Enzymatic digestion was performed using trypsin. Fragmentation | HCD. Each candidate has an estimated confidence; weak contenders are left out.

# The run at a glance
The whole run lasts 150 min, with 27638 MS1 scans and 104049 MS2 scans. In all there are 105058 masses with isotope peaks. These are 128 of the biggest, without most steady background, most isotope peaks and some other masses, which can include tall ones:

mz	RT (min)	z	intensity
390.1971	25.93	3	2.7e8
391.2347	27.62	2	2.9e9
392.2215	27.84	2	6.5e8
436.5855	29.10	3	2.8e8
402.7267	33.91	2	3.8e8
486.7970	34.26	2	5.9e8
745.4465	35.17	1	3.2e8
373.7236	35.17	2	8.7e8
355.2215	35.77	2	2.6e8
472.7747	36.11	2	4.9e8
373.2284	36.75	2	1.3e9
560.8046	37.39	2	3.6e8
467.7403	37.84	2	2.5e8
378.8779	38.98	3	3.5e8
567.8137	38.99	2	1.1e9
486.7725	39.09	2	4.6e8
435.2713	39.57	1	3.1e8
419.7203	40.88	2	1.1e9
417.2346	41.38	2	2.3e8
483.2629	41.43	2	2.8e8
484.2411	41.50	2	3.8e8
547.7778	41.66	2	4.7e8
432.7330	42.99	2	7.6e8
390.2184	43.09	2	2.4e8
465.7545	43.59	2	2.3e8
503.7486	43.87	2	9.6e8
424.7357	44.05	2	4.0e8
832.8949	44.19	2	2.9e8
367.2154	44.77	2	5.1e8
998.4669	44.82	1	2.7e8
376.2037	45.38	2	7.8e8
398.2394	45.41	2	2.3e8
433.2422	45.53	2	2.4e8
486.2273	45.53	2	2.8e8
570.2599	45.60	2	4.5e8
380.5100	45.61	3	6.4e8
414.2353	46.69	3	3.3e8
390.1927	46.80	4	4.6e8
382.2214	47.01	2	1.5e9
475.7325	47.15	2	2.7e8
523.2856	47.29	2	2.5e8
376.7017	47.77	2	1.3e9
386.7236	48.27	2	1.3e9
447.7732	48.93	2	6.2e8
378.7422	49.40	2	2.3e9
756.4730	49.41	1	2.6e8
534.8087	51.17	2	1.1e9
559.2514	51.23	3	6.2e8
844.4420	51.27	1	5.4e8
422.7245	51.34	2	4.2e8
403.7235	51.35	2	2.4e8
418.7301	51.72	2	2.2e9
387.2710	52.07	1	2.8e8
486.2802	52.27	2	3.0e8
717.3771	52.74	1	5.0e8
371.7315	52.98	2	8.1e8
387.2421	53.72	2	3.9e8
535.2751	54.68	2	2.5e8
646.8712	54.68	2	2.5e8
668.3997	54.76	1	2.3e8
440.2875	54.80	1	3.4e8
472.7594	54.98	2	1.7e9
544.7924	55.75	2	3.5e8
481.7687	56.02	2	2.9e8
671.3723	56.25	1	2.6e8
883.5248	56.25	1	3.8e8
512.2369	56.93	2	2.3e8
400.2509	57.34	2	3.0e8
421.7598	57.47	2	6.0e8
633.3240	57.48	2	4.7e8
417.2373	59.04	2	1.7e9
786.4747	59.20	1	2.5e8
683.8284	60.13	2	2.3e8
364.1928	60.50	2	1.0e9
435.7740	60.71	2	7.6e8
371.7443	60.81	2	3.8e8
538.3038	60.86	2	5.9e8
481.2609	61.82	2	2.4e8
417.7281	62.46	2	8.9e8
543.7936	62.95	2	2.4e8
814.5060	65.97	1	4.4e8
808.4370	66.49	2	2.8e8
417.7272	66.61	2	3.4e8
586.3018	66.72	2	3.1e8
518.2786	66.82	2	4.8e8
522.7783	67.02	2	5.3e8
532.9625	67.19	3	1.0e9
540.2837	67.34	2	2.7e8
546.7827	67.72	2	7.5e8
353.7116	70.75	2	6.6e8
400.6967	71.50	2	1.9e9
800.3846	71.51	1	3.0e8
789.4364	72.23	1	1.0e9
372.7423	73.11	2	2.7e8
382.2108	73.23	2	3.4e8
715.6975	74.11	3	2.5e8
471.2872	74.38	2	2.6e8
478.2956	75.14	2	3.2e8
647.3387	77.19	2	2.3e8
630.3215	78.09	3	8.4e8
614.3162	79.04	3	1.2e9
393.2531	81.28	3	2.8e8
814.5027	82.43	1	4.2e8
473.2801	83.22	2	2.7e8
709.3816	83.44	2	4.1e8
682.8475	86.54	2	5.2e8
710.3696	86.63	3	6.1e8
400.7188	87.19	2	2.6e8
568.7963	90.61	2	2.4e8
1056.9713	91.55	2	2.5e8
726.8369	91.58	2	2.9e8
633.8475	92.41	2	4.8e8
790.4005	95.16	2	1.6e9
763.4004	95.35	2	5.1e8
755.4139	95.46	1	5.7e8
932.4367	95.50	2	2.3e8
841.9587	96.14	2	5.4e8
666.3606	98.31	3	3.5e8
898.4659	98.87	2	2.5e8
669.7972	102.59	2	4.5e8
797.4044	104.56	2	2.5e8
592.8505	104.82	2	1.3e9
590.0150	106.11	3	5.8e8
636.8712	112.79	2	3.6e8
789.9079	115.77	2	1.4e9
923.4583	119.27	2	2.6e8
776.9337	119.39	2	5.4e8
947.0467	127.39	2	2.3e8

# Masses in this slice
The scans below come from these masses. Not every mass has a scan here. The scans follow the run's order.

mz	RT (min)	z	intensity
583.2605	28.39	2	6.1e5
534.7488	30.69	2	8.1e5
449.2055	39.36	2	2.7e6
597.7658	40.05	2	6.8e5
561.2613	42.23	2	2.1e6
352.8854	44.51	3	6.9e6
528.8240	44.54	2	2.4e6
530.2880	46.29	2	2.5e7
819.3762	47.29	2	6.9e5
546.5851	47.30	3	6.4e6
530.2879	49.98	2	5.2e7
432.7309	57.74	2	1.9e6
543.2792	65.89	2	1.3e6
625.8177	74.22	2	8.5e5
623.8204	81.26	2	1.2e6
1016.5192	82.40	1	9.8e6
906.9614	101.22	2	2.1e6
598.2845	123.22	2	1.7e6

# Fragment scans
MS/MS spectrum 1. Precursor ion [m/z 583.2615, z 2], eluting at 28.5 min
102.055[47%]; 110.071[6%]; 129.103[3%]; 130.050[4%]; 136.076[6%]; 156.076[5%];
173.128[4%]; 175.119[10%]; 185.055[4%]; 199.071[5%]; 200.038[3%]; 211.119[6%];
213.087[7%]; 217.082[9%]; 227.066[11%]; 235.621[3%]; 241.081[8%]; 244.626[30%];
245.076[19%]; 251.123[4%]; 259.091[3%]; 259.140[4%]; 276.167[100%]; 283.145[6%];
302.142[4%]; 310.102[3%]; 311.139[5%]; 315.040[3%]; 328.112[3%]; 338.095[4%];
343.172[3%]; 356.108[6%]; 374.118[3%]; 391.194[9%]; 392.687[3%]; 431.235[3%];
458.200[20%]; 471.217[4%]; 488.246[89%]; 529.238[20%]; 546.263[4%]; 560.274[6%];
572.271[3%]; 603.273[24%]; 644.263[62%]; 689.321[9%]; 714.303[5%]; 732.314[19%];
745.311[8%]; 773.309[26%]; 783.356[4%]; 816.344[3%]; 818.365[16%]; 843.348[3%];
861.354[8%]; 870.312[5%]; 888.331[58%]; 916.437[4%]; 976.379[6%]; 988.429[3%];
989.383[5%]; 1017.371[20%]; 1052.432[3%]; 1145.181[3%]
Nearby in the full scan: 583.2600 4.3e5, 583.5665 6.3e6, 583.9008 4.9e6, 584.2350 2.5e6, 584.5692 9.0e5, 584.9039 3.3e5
Proposed peptides:
* LSM(+15.99)EEEQQR - fairly high
Interpreted peaks:
175.119: y1
431.235: y3
560.274: y4
689.321: y5
818.365: y6
1052.432: y8
988.429: y8-CH4SO
173.128: a2
102.055: immonium E
Likely co-fragmented peptide: ARDDADEDEEDPDTR (3+, m/z 583.57): y2 276.167, b3 343.172, y3 391.194, b4 458.200, y4 488.246, b5 529.238, y5 603.273, b6 644.263, y6 732.314, b7 773.309, y7 861.354, b8 888.331, y8 976.379, b9 1017.371

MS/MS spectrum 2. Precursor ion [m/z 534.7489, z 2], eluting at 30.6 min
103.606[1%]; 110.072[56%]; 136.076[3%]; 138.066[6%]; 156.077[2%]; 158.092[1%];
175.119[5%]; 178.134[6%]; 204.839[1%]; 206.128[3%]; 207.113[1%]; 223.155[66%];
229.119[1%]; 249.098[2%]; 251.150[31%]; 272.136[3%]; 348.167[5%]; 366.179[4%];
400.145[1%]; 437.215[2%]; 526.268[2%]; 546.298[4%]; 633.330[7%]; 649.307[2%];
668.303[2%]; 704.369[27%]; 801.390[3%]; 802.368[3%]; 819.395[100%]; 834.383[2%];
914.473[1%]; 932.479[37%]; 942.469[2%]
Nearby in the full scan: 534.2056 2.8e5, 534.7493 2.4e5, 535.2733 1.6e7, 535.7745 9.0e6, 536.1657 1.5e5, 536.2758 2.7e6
Proposed peptides:
* YANASGC(+57.02)VAR - low
Interpreted peaks:
175.119: y1
649.307: y6
834.383: y8
158.092: y1-NH3
207.113: a2
136.076: immonium Y

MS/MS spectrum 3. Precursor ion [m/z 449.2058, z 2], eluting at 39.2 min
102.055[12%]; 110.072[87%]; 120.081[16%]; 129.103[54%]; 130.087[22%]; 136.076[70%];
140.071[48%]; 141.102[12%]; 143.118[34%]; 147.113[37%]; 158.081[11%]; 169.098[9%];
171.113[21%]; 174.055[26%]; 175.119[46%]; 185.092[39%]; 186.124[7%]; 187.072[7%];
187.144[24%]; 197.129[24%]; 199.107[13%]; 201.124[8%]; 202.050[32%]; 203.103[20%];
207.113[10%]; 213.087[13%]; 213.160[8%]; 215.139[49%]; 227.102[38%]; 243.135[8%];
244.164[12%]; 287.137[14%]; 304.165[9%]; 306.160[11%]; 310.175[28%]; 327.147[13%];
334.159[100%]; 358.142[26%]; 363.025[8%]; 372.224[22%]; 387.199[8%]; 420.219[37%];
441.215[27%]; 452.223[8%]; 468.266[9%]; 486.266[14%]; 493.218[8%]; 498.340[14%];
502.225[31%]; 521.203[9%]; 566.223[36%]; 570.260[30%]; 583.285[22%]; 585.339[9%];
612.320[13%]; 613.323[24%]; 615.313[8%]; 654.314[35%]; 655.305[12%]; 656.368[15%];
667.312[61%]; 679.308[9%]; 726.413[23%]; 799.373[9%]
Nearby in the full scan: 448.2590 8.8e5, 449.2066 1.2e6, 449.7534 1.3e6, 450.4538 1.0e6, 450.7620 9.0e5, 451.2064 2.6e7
Proposed peptides:
* ETPEMYK - high
Interpreted peaks:
147.113: y1
310.175: y2
441.215: y3
570.260: y4
667.312: y5
334.159: y5 2+
129.103: y1-H2O
130.087: y1-NH3
213.087: b2-H2O
102.055: a1
203.103: a2
358.142: internal PEM
521.203: internal PEMY
136.076: immonium Y
Likely co-fragmented peptide: ELAVNPQK (2+, m/z 449.75): b2 243.135, y3 372.224, y4 486.266, y5 585.339, y6 656.368

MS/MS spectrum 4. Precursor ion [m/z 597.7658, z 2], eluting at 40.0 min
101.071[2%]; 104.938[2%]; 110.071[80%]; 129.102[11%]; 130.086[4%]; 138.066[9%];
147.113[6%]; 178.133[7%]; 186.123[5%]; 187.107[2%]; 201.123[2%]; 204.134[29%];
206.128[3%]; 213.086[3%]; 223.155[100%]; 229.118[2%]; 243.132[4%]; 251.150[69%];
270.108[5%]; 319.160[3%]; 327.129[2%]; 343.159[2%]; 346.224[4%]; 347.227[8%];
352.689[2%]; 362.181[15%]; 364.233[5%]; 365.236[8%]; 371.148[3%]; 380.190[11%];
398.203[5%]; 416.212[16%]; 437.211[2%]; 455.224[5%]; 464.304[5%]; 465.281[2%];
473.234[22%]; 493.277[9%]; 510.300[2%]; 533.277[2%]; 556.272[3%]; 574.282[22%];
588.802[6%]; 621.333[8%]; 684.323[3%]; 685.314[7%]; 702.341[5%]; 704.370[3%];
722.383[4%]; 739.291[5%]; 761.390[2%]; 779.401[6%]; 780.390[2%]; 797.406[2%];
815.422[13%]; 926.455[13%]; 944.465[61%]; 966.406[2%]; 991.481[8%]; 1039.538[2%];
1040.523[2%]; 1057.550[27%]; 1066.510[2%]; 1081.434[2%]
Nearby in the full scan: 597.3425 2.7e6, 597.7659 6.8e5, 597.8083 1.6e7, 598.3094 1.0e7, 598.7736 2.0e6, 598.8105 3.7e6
Proposed peptides:
* LDNISC(+57.02)TDEK - fairly high
Interpreted peaks:
147.113: y1
739.291: y6
966.406: y8
1081.434: y9
229.118: b2
343.159: b3
129.102: y1-H2O
130.086: y1-NH3
201.123: a2
Likely co-fragmented peptide: HIELQTGPDGK (2+, m/z 597.81): y2 204.134, b2 251.150, y3 319.160, b3 380.190, y4 416.212, y5 473.234, b4 493.277, y6 574.282, b5 621.333, y7 702.341, b6 722.383, b7 779.401, y8 815.422, y9 944.465, b9 991.481, y10 1057.550

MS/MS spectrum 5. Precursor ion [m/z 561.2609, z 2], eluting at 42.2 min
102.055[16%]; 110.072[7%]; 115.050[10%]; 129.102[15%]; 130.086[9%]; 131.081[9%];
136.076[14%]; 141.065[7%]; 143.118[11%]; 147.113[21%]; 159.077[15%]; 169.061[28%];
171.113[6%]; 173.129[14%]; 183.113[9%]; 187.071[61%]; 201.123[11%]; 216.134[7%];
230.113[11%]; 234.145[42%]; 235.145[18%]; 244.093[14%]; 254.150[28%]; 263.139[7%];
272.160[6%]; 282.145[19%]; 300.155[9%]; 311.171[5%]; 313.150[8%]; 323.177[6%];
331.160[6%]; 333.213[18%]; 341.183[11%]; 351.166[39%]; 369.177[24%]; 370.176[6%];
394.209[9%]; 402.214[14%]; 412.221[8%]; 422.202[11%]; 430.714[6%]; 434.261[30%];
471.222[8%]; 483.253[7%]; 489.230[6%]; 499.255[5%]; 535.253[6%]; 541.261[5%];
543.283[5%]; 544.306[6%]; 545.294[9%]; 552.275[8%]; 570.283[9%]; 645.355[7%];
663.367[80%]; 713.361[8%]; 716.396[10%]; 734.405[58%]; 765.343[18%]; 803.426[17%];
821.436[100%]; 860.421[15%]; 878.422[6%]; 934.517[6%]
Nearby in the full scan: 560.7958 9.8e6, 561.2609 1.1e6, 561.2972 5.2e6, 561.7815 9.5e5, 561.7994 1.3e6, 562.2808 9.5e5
Proposed peptides:
* GGELTEEQMK - medium
Interpreted peaks:
147.113: y1
535.253: y4
765.343: y6
878.422: y7
115.050: b2
244.093: b3
129.102: y1-H2O
130.086: y1-NH3
860.421: y7-H2O
430.714: y7-H2O 2+
102.055: immonium E

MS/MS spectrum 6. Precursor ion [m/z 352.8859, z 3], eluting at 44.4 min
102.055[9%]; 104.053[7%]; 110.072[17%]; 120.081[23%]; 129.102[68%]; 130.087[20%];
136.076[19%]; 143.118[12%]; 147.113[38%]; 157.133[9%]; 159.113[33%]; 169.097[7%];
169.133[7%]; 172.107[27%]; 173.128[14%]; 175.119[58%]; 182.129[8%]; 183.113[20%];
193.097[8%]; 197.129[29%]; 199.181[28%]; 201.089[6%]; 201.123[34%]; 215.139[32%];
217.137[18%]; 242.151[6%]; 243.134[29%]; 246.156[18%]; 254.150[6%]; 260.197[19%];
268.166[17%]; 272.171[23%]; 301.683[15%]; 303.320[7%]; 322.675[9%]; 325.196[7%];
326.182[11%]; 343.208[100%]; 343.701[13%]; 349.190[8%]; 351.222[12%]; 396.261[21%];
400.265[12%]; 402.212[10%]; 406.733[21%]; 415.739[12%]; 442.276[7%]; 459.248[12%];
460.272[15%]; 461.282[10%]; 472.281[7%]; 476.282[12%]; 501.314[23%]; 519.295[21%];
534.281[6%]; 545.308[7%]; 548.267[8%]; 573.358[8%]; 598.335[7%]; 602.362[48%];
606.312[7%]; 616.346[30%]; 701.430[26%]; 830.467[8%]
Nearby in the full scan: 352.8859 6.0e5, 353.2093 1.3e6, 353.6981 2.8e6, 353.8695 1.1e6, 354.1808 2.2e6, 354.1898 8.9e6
Proposed peptides:
* LLEVTTKPR - high
Interpreted peaks:
175.119: y1
272.171: y2
400.265: y3
501.314: y4
602.362: y5
301.683: y5 2+
701.430: y6
351.222: y6 2+
830.467: y7
415.739: y7 2+
472.281: y8 2+
242.151: y4-H2O 2+
406.733: y7-H2O 2+
199.181: a2
102.055: immonium E

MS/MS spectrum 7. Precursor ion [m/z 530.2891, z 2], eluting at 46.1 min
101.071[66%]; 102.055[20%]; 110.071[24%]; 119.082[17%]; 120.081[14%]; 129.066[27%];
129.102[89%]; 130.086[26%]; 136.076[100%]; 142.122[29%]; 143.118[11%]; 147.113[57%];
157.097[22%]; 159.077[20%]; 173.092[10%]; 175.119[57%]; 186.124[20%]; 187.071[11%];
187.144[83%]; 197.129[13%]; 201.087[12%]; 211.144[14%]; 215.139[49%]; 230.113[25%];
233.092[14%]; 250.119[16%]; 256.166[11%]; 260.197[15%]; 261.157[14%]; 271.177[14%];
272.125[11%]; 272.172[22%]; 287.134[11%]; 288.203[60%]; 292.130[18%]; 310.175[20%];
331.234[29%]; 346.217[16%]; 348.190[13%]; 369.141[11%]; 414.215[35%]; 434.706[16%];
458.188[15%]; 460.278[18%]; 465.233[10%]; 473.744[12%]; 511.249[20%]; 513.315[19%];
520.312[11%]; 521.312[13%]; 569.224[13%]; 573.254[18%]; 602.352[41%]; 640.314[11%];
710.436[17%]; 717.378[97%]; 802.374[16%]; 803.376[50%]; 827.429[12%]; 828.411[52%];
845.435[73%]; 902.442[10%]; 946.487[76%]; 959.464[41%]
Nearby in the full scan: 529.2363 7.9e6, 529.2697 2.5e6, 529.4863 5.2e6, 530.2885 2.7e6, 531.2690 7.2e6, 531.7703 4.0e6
Proposed peptides:
* ITQDAAEAIK - high
Interpreted peaks:
147.113: y1
260.197: y2
331.234: y3
460.278: y4
602.352: y6
717.378: y7
845.435: y8
946.487: y9
473.744: y9 2+
215.139: b2
129.102: y1-H2O
130.086: y1-NH3
827.429: y8-H2O
828.411: y8-NH3
414.215: y8-H2O 2+
465.233: y9-NH3 2+
197.129: b2-H2O
511.249: b5-H2O
187.144: a2
272.125: internal AAE
101.071: immonium Q
102.055: immonium E

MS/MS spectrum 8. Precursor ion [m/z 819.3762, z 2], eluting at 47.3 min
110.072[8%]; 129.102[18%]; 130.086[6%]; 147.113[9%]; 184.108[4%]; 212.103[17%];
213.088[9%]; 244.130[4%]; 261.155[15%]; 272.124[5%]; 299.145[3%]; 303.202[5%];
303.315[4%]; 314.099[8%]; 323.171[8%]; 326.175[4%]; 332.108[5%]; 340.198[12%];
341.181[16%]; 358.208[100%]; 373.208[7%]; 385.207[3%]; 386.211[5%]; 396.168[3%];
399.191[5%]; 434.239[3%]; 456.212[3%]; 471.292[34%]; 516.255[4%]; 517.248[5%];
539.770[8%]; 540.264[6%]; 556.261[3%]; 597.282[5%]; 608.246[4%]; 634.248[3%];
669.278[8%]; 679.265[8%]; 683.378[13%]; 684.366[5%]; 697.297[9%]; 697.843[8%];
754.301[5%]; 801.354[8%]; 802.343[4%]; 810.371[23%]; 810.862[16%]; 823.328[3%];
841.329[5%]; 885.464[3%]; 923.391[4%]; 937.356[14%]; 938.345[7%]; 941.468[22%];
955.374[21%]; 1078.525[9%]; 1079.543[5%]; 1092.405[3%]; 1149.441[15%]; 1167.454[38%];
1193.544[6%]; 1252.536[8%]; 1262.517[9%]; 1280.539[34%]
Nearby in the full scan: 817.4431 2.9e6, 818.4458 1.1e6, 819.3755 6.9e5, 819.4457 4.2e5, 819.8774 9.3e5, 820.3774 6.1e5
Proposed peptides:
* EDSLDHGSNPDLPNK - high
Interpreted peaks:
147.113: y1
261.155: y2
358.208: y3
471.292: y4
683.378: y6
941.468: y9
1078.525: y10
539.770: y10 2+
1193.544: y11
597.282: y11 2+
332.108: b3
754.301: b7
841.329: b8
955.374: b9
1167.454: b11
1280.539: b12
129.102: y1-H2O
130.086: y1-NH3
244.130: y2-NH3
340.198: y3-H2O
341.181: y3-NH3
314.099: b3-H2O
679.265: b6-H2O
823.328: b8-H2O
937.356: b9-H2O
938.345: b9-NH3
1149.441: b11-H2O
1262.517: b12-H2O
1252.536: a12
810.371: precursor-H2O 2+
810.862: precursor-NH3 2+
184.108: internal NP-CO
212.103: internal NP
213.088: internal PD
110.072: immonium H

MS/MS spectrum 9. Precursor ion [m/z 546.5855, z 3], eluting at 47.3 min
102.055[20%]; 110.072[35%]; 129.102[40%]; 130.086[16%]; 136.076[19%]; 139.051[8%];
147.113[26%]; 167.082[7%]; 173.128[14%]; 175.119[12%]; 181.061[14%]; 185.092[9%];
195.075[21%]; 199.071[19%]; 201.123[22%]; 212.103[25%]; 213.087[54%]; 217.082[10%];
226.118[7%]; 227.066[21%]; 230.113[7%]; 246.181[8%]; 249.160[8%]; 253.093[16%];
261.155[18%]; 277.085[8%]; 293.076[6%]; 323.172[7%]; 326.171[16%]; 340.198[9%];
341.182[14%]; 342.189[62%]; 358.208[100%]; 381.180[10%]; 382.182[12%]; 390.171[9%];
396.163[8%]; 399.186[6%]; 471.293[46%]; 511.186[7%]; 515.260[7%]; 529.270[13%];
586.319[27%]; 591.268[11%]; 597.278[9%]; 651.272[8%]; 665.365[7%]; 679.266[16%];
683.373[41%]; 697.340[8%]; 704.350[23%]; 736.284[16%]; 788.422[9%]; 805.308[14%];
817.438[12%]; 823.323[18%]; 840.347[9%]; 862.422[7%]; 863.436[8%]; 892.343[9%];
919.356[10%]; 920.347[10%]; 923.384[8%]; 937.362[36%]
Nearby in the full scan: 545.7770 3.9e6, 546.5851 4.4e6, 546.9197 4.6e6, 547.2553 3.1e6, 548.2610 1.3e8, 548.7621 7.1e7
The same neutral mass as scan 8, in a different charge state and at about the same time. The peaks in common include scan 8's y1, y2, y3, y4, y6 and y11 2+.
Proposed peptides:
* EDSLDHGSNPDLPNK - high
Interpreted peaks:
147.113: y1
261.155: y2
358.208: y3
471.293: y4
586.319: y5
683.373: y6
342.189: y6 2+
597.278: y11 2+
697.340: y13 2+
129.102: y1-H2O
130.086: y1-NH3
340.198: y3-H2O
341.182: y3-NH3
665.365: y6-H2O
227.066: b2-H2O
679.266: b6-H2O
736.284: b7-H2O
823.323: b8-H2O
937.362: b9-H2O
102.055: a1
217.082: a2
173.128: internal SL-CO
185.092: internal PD-CO
201.123: internal SL
212.103: internal NP
213.087: internal PD
253.093: internal DH
326.171: internal PDL
396.163: internal HGSN
110.072: immonium H

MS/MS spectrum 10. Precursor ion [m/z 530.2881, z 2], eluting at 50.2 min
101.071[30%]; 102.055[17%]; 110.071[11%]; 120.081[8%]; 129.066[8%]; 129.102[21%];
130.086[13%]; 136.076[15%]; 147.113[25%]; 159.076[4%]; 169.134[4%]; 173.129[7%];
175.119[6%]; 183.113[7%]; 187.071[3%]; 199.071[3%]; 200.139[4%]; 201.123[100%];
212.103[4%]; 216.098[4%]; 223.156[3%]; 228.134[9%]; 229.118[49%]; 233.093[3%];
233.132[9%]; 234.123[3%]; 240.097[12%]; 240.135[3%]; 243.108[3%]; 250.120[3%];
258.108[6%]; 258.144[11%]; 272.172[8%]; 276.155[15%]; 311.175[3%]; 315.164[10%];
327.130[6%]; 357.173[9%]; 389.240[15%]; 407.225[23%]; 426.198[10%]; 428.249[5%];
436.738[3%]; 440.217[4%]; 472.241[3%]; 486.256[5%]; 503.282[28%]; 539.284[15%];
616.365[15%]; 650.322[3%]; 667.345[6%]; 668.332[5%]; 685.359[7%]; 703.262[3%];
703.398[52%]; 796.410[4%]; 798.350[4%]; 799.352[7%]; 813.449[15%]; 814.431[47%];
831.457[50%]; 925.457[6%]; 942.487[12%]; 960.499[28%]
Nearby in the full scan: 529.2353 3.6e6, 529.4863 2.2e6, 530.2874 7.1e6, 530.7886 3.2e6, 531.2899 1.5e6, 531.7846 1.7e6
Proposed peptides:
* VEQSLNLEK - high
Interpreted peaks:
147.113: y1
276.155: y2
389.240: y3
503.282: y4
616.365: y5
703.398: y6
831.457: y7
960.499: y8
229.118: b2
357.173: b3
129.102: y1-H2O
130.086: y1-NH3
258.144: y2-H2O
486.256: y4-NH3
813.449: y7-H2O
814.431: y7-NH3
407.225: y7-H2O 2+
942.487: y8-H2O
472.241: y8-NH3 2+
426.198: b4-H2O
539.284: b5-H2O
201.123: a2
200.139: internal LN-CO
216.098: internal QS
228.134: internal LN
240.097: internal EQ-H2O
258.108: internal EQ
315.164: internal SLN
428.249: internal SLNL
101.071: immonium Q
102.055: immonium E

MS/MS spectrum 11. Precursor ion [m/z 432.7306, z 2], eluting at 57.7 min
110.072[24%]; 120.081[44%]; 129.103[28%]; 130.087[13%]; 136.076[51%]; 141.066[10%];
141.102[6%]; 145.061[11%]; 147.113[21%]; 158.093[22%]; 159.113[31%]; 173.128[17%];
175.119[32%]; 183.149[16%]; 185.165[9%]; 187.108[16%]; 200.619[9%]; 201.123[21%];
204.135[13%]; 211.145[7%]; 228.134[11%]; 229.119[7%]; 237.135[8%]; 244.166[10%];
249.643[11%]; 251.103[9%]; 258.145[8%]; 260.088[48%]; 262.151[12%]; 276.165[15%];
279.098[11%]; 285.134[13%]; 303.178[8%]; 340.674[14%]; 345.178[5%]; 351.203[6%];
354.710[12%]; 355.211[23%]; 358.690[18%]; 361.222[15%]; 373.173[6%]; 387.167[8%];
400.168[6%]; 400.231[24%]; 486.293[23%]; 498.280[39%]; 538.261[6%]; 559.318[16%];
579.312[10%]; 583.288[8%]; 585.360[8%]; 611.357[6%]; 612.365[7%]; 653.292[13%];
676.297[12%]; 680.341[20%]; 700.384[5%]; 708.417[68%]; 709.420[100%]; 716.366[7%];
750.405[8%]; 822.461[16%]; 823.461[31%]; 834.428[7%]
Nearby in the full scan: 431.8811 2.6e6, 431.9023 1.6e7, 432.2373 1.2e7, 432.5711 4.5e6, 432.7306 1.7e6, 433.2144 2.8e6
Proposed peptides:
* FHDLFGK via the M+1 peak - fairly high
* YDVPIEK via the M+1 peak - very low
Different peptides fit this precursor.
Interpreted peaks for the leading candidate:
147.113: y1
204.135: y2
351.203: y3
579.312: y5
716.366: y6
358.690: y6 2+
285.134: b2
400.168: b3
129.103: y1-H2O
130.087: y1-NH3
187.108: y2-NH3
110.072: immonium H
120.081: immonium F

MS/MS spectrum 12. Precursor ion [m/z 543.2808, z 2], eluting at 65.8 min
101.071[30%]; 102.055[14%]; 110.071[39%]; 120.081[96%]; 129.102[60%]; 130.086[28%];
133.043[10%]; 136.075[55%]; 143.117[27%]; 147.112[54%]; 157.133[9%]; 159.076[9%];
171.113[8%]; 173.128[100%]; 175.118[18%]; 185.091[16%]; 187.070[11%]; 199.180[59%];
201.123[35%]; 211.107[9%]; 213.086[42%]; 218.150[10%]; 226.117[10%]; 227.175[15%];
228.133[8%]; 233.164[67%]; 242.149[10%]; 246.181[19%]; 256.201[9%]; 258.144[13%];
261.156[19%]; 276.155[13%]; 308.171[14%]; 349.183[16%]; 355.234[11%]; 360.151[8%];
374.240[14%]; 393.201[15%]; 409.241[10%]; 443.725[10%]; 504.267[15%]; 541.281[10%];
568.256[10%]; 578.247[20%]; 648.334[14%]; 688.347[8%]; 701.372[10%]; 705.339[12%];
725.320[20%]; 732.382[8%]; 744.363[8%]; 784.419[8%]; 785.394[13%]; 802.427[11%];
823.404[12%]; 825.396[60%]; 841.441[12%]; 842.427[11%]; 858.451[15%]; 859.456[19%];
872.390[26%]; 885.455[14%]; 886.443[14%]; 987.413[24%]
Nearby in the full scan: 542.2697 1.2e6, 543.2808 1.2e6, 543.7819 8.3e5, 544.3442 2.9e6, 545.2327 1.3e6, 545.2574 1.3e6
Proposed peptides:
* FIGEETYVK - fairly high
Interpreted peaks:
147.112: y1
246.181: y2
409.241: y3
825.396: y7
261.156: b2
129.102: y1-H2O
130.086: y1-NH3
233.164: a2
102.055: immonium E
120.081: immonium F
136.075: immonium Y

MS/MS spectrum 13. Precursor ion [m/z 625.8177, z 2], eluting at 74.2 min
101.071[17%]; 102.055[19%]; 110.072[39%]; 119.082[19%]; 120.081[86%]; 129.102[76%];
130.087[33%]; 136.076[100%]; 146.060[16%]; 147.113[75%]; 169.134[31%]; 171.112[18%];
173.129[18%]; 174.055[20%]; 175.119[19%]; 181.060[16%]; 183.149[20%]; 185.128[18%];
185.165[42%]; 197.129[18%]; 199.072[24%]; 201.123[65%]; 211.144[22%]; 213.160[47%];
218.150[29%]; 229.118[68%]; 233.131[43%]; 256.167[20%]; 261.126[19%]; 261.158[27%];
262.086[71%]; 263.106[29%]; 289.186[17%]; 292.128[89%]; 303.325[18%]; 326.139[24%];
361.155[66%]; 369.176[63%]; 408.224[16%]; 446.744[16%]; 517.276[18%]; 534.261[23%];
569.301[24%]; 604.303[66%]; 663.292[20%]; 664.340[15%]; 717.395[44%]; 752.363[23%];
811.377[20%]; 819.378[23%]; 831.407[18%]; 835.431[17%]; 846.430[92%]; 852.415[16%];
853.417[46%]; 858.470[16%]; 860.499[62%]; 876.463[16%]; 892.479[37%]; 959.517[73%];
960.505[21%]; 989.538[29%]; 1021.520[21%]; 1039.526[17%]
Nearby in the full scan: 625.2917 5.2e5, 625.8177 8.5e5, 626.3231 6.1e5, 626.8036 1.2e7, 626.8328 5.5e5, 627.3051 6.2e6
Proposed peptides:
* TW(+3.99)IEISGTSPR - fairly high
Interpreted peaks:
175.119: y1
517.276: y5
604.303: y6
717.395: y7
846.430: y8
959.517: y9
292.128: b2
534.261: b4
102.055: immonium E

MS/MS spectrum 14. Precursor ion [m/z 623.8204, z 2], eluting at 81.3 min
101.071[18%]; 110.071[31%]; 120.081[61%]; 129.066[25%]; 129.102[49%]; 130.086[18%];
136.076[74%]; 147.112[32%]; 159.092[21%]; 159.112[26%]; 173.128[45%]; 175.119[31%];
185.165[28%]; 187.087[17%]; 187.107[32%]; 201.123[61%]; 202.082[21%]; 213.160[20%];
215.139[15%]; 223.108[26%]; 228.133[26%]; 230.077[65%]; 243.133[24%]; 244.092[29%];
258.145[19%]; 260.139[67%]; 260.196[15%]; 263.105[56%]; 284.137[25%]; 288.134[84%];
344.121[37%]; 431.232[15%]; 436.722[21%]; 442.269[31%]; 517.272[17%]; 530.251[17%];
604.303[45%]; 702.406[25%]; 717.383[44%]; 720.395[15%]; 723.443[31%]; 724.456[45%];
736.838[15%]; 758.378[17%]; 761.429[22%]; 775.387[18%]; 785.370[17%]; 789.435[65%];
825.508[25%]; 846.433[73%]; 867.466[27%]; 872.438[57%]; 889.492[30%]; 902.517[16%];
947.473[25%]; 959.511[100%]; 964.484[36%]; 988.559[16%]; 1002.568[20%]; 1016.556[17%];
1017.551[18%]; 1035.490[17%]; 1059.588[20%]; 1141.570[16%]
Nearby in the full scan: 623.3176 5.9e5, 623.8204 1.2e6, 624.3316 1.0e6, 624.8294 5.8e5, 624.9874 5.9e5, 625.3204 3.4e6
Compared with scan 13, this peptide measures about 3.99 Da lighter. The peaks in common include that scan's y1, y5, y6, y7, y8 and y9. Moved by the same mass: that scan's b2 to 288.134.
Proposed peptides:
* TWIEISGTSPR - fairly high
Interpreted peaks:
175.119: y1
517.272: y5
604.303: y6
717.383: y7
846.433: y8
959.511: y9
288.134: b2
530.251: b4
260.139: a2
258.145: internal ISG
159.092: immonium W

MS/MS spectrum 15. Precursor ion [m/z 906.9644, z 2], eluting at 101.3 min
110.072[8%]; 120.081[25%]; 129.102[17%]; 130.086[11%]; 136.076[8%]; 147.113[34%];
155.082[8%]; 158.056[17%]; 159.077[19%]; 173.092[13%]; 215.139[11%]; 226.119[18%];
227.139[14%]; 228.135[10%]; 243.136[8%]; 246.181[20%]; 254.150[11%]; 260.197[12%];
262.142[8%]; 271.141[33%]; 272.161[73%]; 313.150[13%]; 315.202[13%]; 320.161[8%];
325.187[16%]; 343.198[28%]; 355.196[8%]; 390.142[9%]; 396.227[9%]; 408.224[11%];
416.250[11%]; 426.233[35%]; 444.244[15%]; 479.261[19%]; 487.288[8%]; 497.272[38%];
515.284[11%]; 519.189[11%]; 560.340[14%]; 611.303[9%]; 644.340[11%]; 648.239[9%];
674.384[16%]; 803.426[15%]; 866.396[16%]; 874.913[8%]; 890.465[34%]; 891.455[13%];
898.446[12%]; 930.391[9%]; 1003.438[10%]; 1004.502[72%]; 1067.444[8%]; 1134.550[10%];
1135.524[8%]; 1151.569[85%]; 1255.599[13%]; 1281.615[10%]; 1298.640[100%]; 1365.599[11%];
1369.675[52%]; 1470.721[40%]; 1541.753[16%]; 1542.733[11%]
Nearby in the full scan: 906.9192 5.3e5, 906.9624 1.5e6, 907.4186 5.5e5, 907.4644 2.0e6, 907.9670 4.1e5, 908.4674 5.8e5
Proposed peptides:
* TGLATAFFNSENSNIVK - high
Interpreted peaks:
147.113: y1
246.181: y2
560.340: y5
674.384: y6
803.426: y7
890.465: y8
1004.502: y9
1151.569: y10
1298.640: y11
1369.675: y12
1470.721: y13
1541.753: y14
159.077: b2
272.161: b3
343.198: b4
444.244: b5
515.284: b6
129.102: y1-H2O
130.086: y1-NH3
1134.550: y10-NH3
1281.615: y11-NH3
254.150: b3-H2O
325.187: b4-H2O
426.233: b5-H2O
497.272: b6-H2O
644.340: b7-H2O
315.202: a4
416.250: a5
487.288: a6
898.446: precursor-NH3 2+
155.082: internal AT-H2O
173.092: internal AT
228.135: internal NI
320.161: internal TAF
120.081: immonium F

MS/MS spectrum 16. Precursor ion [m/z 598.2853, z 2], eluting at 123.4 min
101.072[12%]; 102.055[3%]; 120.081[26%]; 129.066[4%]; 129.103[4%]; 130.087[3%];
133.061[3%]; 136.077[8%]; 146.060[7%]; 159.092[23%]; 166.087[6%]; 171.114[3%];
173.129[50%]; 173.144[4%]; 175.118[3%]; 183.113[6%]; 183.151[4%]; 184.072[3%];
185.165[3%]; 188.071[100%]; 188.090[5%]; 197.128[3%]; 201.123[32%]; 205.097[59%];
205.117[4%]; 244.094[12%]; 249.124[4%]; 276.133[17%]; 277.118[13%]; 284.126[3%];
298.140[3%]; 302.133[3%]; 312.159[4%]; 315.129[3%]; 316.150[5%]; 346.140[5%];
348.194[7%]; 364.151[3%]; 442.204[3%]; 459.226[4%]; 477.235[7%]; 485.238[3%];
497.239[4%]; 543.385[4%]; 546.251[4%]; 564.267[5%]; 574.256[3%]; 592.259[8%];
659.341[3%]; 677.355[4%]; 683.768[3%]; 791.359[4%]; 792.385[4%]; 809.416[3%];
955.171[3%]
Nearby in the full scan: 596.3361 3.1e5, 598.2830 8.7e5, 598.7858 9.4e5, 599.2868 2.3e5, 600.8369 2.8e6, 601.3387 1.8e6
Proposed peptides:
* TVFESLDQAW - high
Interpreted peaks:
205.097: y1
276.133: y2
201.123: b2
348.194: b3
477.235: b4
564.267: b5
677.355: b6
792.385: b7
183.113: b2-H2O
459.226: b4-H2O
546.251: b5-H2O
659.341: b6-H2O
173.129: a2
244.094: internal DQ
249.124: internal FE-CO
277.118: internal FE
298.140: internal SLD-H2O
315.129: internal DQA
316.150: internal SLD
346.140: internal FES-H2O
364.151: internal FES
101.072: immonium Q
102.055: immonium E
120.081: immonium F
159.092: immonium W

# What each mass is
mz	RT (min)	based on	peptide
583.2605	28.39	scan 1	LSM(+15.99)EEEQQR
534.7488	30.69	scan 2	YANASGC(+57.02)VAR (uncertain)
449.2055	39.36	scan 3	ETPEMYK
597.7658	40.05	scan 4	LDNISC(+57.02)TDEK
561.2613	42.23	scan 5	GGELTEEQMK (uncertain)
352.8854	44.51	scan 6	LLEVTTKPR
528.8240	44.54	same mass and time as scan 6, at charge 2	LLEVTTKPR
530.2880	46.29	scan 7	ITQDAAEAIK
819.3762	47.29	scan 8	EDSLDHGSNPDLPNK
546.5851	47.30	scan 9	EDSLDHGSNPDLPNK
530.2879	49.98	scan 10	VEQSLNLEK
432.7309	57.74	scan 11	FHDLFGK via the M+1 peak
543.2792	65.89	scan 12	FIGEETYVK
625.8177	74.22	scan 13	TW(+3.99)IEISGTSPR
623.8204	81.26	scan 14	TWIEISGTSPR
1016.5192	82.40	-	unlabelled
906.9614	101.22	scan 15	TGLATAFFNSENSNIVK
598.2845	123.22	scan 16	TVFESLDQAW